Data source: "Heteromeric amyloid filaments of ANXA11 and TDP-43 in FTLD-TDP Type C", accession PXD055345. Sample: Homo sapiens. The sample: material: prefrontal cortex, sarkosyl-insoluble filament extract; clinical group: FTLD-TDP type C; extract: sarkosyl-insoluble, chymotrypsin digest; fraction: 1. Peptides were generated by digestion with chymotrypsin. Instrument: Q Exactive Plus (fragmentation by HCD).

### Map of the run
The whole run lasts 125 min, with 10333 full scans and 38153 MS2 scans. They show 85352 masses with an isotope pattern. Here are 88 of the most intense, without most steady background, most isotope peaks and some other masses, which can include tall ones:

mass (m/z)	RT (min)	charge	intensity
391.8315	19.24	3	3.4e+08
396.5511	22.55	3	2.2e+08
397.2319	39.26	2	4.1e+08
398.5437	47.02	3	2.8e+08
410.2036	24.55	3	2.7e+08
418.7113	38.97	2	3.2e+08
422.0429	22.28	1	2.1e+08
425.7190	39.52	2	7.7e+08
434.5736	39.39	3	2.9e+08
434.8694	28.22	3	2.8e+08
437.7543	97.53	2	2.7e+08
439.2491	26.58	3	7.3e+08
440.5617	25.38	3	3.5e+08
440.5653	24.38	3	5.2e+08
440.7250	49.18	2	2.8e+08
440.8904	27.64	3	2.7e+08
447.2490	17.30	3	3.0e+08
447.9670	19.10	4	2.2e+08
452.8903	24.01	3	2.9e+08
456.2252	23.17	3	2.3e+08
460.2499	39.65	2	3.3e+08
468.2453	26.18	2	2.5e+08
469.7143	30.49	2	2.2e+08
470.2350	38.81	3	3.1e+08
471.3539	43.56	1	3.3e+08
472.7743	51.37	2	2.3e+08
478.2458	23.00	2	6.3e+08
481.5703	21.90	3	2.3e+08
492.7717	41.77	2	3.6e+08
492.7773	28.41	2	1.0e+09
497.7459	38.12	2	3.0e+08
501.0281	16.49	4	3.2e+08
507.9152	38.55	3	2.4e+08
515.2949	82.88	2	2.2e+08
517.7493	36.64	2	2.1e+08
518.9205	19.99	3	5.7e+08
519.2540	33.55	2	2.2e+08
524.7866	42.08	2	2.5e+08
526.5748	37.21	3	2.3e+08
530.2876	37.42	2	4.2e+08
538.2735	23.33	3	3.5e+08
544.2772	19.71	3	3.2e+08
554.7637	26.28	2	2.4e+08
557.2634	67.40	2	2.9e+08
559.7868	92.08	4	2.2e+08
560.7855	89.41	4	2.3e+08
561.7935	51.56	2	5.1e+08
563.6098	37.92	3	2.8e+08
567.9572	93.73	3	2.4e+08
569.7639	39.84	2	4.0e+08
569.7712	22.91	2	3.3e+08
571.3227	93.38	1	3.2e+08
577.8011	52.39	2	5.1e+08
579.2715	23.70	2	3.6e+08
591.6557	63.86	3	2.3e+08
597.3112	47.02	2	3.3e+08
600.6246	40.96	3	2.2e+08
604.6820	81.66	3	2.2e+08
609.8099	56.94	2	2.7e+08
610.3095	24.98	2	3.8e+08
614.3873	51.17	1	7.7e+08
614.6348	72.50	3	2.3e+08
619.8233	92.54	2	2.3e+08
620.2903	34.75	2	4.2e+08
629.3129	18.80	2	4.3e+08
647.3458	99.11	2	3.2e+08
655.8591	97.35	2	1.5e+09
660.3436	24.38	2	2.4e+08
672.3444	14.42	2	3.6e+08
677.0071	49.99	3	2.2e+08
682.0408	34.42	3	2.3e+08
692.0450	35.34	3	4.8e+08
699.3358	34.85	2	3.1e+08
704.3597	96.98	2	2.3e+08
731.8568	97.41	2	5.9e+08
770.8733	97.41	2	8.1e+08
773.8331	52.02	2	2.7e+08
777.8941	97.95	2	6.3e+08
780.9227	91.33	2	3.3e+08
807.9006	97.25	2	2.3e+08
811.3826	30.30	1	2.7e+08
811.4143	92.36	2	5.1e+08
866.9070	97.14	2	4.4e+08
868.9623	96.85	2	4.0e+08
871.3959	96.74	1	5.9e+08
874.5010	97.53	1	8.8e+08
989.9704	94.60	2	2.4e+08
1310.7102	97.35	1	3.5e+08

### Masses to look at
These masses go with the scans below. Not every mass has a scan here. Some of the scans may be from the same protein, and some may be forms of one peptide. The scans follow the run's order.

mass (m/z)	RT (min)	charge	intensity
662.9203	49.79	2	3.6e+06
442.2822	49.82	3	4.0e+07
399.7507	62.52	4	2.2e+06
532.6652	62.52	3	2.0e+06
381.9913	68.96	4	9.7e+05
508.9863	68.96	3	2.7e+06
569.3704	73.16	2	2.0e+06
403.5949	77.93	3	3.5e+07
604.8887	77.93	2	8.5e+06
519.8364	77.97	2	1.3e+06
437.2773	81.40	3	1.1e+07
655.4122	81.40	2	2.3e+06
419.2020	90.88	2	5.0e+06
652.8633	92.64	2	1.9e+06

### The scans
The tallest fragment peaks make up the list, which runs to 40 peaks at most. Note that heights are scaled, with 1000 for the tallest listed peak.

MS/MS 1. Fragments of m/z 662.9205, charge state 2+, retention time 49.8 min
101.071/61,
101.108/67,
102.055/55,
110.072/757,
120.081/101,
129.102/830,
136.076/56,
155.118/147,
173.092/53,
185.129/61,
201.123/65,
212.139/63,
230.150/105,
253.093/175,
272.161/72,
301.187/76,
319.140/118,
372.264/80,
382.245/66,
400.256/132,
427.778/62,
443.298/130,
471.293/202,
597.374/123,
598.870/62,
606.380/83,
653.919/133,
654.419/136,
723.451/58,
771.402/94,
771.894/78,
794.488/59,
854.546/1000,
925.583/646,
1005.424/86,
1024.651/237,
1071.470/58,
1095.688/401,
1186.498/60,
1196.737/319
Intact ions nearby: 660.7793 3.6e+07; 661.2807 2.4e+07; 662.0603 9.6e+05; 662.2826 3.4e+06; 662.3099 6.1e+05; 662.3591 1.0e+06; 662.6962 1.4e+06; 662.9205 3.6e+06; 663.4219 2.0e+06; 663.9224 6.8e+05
Peptide candidates:
#1 KTAVAPIERVKL, almost certain, 99%
From: ADP/ATP translocase 3 (SLC25A6, P12236) (or a close relative)
Peak annotations: 854.546 y7 | 427.778 y7++ | 925.583 y8 | 1024.651 y9 | 1095.688 y10 | 1196.737 y11 | 598.870 y11++ | 230.150 b2 | 301.187 b3 | 400.256 b4 | 471.293 b5 | 597.374 b11++ | 212.139 b2-H2O | 382.245 b4-H2O | 101.108 a1 | 443.298 a5 | 653.919 precursor-H2O++ | 173.092 TA internal | 272.161 TAV internal | 723.451 PIERVK internal | 102.055 E immonium | 654.419 precursor-H2O++ isotope

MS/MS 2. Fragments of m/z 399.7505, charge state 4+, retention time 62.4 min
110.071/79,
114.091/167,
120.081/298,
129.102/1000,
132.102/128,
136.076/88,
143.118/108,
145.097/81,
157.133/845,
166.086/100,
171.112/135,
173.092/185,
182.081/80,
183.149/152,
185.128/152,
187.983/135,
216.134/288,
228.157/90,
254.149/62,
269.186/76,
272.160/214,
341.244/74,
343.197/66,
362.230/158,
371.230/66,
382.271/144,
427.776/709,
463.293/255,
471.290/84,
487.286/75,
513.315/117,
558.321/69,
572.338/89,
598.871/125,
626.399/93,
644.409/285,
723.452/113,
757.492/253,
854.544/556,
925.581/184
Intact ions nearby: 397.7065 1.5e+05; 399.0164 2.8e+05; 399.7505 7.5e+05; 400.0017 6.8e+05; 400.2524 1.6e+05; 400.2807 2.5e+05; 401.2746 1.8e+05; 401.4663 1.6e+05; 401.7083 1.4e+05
Against scan 1, the neutral mass is about 271.15 Da heavier. Recurring here: scan 1's y7, y7++, y8 and y11++. Shifted by that mass: that scan's b3 to 572.338 (b6 here).
Peptide candidates:
#1 AISKTAVAPIERVKL, almost certain, 99%
From: ADP/ATP translocase 3 (SLC25A6, P12236) (or a close relative)
Peak annotations: 132.102 y1 | 644.409 y5 | 757.492 y6 | 854.544 y7 | 427.776 y7++ | 925.581 y8 | 463.293 y8++ | 598.871 y11++ | 471.290 y13+++ | 185.128 b2 | 272.160 b3 | 572.338 b6 | 114.091 y1-H2O | 626.399 y5-H2O | 254.149 b3-H2O | 157.133 a2 | 143.118 AV-CO internal | 145.097 TA-CO internal | 171.112 AV internal | 173.092 TA internal | 216.134 SK internal | 343.197 TAVA internal | 513.315 ERVK internal | 723.452 PIERVK internal

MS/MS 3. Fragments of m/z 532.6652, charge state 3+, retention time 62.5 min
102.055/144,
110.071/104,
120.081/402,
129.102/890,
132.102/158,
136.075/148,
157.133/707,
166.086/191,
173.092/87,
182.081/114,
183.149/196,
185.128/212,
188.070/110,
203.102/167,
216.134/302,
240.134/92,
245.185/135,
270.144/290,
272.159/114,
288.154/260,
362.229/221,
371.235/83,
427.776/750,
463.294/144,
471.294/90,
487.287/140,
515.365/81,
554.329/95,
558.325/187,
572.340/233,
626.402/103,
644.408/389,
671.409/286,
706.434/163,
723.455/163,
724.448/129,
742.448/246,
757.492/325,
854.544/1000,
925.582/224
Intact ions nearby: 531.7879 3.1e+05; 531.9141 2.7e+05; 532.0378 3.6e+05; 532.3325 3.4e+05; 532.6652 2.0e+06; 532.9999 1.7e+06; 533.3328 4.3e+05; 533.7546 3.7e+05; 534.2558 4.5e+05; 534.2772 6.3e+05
Same neutral mass as scan 2, at another charge and at about the same time. Shared peaks include scan 2's y1, y5, y6, y7, y7++, y8, y8++ and y13+++.
Peptide candidates:
#1 AISKTAVAPIERVKL, almost certain, 99%
From: ADP/ATP translocase 3 (SLC25A6, P12236) (or a close relative)
Peak annotations: 132.102 y1 | 515.365 y4 | 644.408 y5 | 757.492 y6 | 854.544 y7 | 427.776 y7++ | 925.582 y8 | 463.294 y8++ | 706.434 y13++ | 471.294 y13+++ | 185.128 b2 | 272.159 b3 | 572.340 b6 | 671.409 b7 | 742.448 b8 | 626.402 y5-H2O | 554.329 b6-H2O | 157.133 a2 | 173.092 TA internal | 216.134 SK internal | 723.455 PIERVK internal | 102.055 E immonium

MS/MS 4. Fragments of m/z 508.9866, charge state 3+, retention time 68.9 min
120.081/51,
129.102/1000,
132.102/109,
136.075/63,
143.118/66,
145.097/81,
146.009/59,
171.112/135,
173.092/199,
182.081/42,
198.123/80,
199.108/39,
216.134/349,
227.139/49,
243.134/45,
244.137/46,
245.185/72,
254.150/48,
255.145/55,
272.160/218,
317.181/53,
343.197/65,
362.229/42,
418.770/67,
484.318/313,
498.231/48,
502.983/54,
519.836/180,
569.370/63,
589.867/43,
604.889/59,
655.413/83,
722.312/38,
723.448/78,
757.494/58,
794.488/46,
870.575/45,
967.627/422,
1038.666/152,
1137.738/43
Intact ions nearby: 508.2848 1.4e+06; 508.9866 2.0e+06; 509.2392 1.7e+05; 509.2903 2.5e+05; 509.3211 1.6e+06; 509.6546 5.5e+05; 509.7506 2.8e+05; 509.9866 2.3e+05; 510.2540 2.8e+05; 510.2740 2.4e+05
Peptide candidates:
#1 SKTAVAPIERVKLL, almost certain, 99%
From: ADP/ATP translocase 3 (SLC25A6, P12236) (or a close relative)
Peak annotations: 132.102 y1 | 245.185 y2 | 757.494 y6 | 870.575 y7 | 967.627 y8 | 484.318 y8++ | 1038.666 y9 | 519.836 y9++ | 1137.738 y10 | 569.370 y10++ | 604.889 y11++ | 655.413 y12++ | 216.134 b2 | 317.181 b3 | 198.123 b2-H2O | 199.108 b2-NH3 | 502.983 precursor-H2O+++ | 143.118 AV-CO internal | 145.097 TA-CO internal | 171.112 AV internal | 173.092 TA internal | 243.134 IE internal | 254.150 TAV-H2O internal | 272.160 TAV internal | 343.197 TAVA internal | 723.448 PIERVK internal

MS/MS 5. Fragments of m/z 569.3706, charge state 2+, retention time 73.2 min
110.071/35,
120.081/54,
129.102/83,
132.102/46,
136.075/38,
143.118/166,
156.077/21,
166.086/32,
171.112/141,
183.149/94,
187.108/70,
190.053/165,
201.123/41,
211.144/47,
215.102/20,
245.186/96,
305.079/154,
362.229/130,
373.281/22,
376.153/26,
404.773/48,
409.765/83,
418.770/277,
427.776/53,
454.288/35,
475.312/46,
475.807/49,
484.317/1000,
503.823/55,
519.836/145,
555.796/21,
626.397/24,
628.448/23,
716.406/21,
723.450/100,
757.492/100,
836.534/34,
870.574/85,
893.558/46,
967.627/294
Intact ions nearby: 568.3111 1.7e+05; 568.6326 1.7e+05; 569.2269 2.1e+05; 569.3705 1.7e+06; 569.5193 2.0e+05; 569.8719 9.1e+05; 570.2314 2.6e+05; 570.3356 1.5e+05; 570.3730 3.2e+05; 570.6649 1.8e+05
Compared with scan 4, the neutral mass is about 387.21 Da lighter. Recurring here: scan 4's y1, y2, y6, y7, y8, y8++ and y9++.
Peptide candidates:
#1 VAPIERVKLL, almost certain, 99%
From: ADP/ATP translocase 3 (SLC25A6, P12236) (or a close relative)
Peak annotations: 132.102 y1 | 245.186 y2 | 373.281 y3 | 628.448 y5 | 757.492 y6 | 870.574 y7 | 967.627 y8 | 484.317 y8++ | 519.836 y9++ | 171.112 b2 | 893.558 b8 | 503.823 b9++ | 475.312 y8-H2O++ | 475.807 y8-NH3++ | 143.118 a2 | 183.149 PI-CO internal | 211.144 PI internal | 723.450 PIERVK internal

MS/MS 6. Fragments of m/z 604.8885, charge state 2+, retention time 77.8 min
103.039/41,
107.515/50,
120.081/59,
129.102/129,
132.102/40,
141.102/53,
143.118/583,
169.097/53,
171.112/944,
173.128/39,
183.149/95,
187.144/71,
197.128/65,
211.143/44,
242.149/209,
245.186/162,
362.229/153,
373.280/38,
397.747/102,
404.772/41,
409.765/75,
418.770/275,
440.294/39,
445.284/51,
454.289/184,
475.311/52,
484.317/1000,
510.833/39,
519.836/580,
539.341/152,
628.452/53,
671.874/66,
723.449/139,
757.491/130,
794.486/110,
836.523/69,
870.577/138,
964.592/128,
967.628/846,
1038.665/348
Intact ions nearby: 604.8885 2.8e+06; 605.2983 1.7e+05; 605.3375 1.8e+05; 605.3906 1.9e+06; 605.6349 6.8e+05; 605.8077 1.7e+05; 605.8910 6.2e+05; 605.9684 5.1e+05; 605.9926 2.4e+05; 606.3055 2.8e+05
Relative to scan 5, the neutral mass is about 71.04 Da heavier. The peaks in common include scan 5's y2, y3, y5, y6, y7, y8, y8++ and y9++. Moved by the same mass, divided by the ion's charge: scan 5's b2 to 242.149 (b3 here), b8 to 964.592 (b9 here), b9++ to 539.341 (b10++ here).
Peptide candidates:
#1 AVAPIERVKLL, almost certain, 99%
From: ADP/ATP translocase 3 (SLC25A6, P12236) (or a close relative)
Peak annotations: 132.102 y1 | 245.186 y2 | 373.280 y3 | 628.452 y5 | 757.491 y6 | 870.577 y7 | 967.628 y8 | 484.317 y8++ | 1038.665 y9 | 519.836 y9++ | 171.112 b2 | 242.149 b3 | 964.592 b9 | 539.341 b10++ | 475.311 y8-H2O++ | 510.833 y9-H2O++ | 143.118 a2 | 141.102 AP-CO internal | 169.097 AP internal | 183.149 PI-CO internal | 211.143 PI internal | 723.449 PIERVK internal

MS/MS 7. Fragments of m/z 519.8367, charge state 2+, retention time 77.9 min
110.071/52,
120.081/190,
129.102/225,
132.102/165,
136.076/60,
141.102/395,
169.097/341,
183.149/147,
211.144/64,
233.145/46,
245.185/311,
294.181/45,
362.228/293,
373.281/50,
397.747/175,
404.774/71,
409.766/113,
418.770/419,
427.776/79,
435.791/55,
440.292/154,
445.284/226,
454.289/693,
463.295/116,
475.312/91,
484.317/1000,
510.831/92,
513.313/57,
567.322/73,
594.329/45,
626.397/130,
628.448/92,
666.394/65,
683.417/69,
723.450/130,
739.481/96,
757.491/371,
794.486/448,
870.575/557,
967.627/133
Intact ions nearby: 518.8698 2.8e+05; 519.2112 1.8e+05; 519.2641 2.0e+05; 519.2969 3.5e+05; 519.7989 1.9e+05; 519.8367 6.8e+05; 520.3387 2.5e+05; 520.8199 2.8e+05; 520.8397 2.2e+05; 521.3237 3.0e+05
Against scan 5, this peptide measures about 99.07 Da lighter. Recurring here: scan 5's y1, y2, y3, y5, y6, y7, y8 and y8++. Shifted by that mass, divided by the ion's charge: that scan's b8 to 794.486 (b7 here), b9++ to 454.289 (b8++ here).
Peptide candidates:
#1 APIERVKLL, almost certain, 99%
From: ADP/ATP translocase 3 (SLC25A6, P12236) (or a close relative)
Peak annotations: 132.102 y1 | 245.185 y2 | 373.281 y3 | 628.448 y5 | 757.491 y6 | 870.575 y7 | 435.791 y7++ | 967.627 y8 | 484.317 y8++ | 169.097 b2 | 567.322 b5 | 666.394 b6 | 794.486 b7 | 397.747 b7++ | 454.289 b8++ | 739.481 y6-H2O | 475.312 y8-H2O++ | 445.284 b8-H2O++ | 141.102 a2 | 510.831 precursor-H2O++ | 183.149 PI-CO internal | 211.144 PI internal | 513.313 ERVK internal | 723.450 PIERVK internal

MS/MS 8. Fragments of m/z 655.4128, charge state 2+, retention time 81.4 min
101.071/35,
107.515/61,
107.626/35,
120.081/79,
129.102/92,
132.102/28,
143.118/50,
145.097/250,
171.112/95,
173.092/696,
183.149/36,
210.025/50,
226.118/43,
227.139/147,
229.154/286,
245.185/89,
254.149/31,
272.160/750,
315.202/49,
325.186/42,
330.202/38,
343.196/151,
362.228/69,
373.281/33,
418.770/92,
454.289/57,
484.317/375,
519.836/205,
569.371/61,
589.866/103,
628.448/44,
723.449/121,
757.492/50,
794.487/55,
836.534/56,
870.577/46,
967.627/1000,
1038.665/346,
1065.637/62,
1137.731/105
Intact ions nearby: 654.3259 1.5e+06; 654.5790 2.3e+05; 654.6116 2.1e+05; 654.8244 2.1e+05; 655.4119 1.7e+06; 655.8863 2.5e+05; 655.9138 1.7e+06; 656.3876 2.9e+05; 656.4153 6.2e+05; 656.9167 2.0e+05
Relative to scan 6, the neutral mass is about 101.05 Da heavier. Recurring here: scan 6's y3, y5, y6, y7, y8, y8++, y9 and y9++. Shifted by that mass, divided by the ion's charge: that scan's b2 to 272.160 (b3 here), b3 to 343.196 (b4 here), b9 to 1065.637 (b10 here), b10++ to 589.866 (b11++ here).
Peptide candidates:
#1 TAVAPIERVKLL, almost certain, 99%
From: ADP/ATP translocase 3 (SLC25A6, P12236) (or a close relative)
Peak annotations: 132.102 y1 | 245.185 y2 | 373.281 y3 | 628.448 y5 | 757.492 y6 | 870.577 y7 | 967.627 y8 | 484.317 y8++ | 1038.665 y9 | 519.836 y9++ | 1137.731 y10 | 569.371 y10++ | 173.092 b2 | 272.160 b3 | 343.196 b4 | 1065.637 b10 | 589.866 b11++ | 254.149 b3-H2O | 325.186 b4-H2O | 145.097 a2 | 315.202 a4 | 143.118 AV-CO internal | 171.112 AV internal | 723.449 PIERVK internal

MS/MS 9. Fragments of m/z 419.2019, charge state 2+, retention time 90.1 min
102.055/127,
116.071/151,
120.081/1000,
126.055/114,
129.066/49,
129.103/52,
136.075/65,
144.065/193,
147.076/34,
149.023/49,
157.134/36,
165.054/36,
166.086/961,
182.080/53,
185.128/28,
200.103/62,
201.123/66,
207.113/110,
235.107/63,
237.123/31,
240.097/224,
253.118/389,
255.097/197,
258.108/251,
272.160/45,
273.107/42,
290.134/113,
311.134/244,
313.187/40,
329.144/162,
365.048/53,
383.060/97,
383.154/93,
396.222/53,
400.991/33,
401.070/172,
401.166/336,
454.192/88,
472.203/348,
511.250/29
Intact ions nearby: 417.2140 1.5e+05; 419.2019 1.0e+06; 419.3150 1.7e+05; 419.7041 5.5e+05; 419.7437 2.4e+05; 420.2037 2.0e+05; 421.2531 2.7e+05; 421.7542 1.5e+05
Peptide candidates:
#1 (ac)-TEQAISF, highly likely, 95%
From: ADP/ATP translocase 3 (SLC25A6, P12236)
Peak annotations: 166.086 y1 | 253.118 y2 | 144.065 b1 | 273.107 b2 | 401.166 b3 | 472.203 b4 | 235.107 y2-H2O | 255.097 b2-H2O | 383.154 b3-H2O | 454.192 b4-H2O | 116.071 a1 | 157.134 AI-CO internal | 185.128 AI internal | 200.103 QA internal | 201.123 IS internal | 240.097 EQ-H2O internal | 258.108 EQ internal | 272.160 AIS internal | 311.134 EQA-H2O internal | 313.187 QAI internal | 329.144 EQA internal | 102.055 E immonium | 120.081 F immonium

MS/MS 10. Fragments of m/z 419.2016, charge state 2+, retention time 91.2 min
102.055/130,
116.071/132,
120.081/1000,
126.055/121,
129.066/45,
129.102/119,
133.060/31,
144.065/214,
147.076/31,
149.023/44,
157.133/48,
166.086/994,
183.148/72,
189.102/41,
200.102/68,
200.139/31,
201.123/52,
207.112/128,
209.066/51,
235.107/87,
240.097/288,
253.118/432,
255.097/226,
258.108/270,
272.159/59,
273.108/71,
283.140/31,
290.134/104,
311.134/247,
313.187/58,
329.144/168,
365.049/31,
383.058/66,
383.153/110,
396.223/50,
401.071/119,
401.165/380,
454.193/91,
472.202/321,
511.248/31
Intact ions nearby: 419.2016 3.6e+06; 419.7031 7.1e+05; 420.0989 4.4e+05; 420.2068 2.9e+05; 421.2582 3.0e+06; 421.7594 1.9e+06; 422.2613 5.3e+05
The same precursor as scan 9. The peaks in common include scan 9's b1, b2, b3, b4, y1 and y2.
Peptide candidates:
#1 (ac)-TEQAISF, highly likely, 95%
From: ADP/ATP translocase 3 (SLC25A6, P12236)
Peak annotations: 166.086 y1 | 253.118 y2 | 144.065 b1 | 273.108 b2 | 401.165 b3 | 472.202 b4 | 235.107 y2-H2O | 255.097 b2-H2O | 383.153 b3-H2O | 454.193 b4-H2O | 116.071 a1 | 200.102 QA internal | 201.123 IS internal | 240.097 EQ-H2O internal | 258.108 EQ internal | 272.159 AIS internal | 311.134 EQA-H2O internal | 313.187 QAI internal | 329.144 EQA internal | 102.055 E immonium | 120.081 F immonium

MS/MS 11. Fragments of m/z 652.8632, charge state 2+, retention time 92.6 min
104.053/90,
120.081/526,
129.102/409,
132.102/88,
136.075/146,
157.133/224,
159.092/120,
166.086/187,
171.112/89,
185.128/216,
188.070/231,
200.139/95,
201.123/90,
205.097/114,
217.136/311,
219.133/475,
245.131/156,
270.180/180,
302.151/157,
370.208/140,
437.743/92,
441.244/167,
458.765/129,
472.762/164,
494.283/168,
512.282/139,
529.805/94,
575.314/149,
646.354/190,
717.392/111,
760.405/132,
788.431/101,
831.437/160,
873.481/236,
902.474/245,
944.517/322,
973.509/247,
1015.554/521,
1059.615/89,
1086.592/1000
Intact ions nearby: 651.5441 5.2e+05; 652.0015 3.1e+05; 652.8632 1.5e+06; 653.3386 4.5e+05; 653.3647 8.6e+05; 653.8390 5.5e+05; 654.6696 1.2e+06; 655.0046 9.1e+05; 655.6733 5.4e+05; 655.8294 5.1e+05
Peptide candidates:
#1 AKDFLAGGIAAAIS, almost certain, 99%
From: ADP/ATP translocase 3 (SLC25A6, P12236)
Peak annotations: 219.133 y2 | 200.139 b2 | 575.314 b5 | 646.354 b6 | 873.481 b9 | 944.517 b10 | 472.762 b10++ | 1015.554 b11 | 1086.592 b12 | 201.123 y2-H2O | 157.133 LA-CO internal | 171.112 GI internal | 185.128 LA internal | 120.081 F immonium

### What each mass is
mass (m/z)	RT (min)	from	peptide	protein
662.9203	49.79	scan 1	KTAVAPIERVKL	SLC25A6 (or a close relative)
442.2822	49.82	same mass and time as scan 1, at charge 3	KTAVAPIERVKL	SLC25A6 (or a close relative)
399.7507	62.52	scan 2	AISKTAVAPIERVKL	SLC25A6 (or a close relative)
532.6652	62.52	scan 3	AISKTAVAPIERVKL	SLC25A6 (or a close relative)
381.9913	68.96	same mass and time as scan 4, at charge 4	SKTAVAPIERVKLL	SLC25A6 (or a close relative)
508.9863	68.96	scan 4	SKTAVAPIERVKLL	SLC25A6 (or a close relative)
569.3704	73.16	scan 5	VAPIERVKLL	SLC25A6 (or a close relative)
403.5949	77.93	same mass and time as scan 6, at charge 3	AVAPIERVKLL	SLC25A6 (or a close relative)
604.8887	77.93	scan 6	AVAPIERVKLL	SLC25A6 (or a close relative)
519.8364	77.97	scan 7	APIERVKLL	SLC25A6 (or a close relative)
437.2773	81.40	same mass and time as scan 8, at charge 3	TAVAPIERVKLL	SLC25A6 (or a close relative)
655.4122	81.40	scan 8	TAVAPIERVKLL	SLC25A6 (or a close relative)
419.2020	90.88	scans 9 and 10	(ac)-TEQAISF	SLC25A6
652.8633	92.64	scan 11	AKDFLAGGIAAAIS	SLC25A6

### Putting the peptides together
- Scans 1, 2, 3, 4, 5, 6, 7, 8, 9, 10 and 11: 9 peptides of ADP/ATP translocase 3 (SLC25A6, P12236). These scans cover residues 2-35 of its 298 residues. 7 of the peptides could also come from a close relative.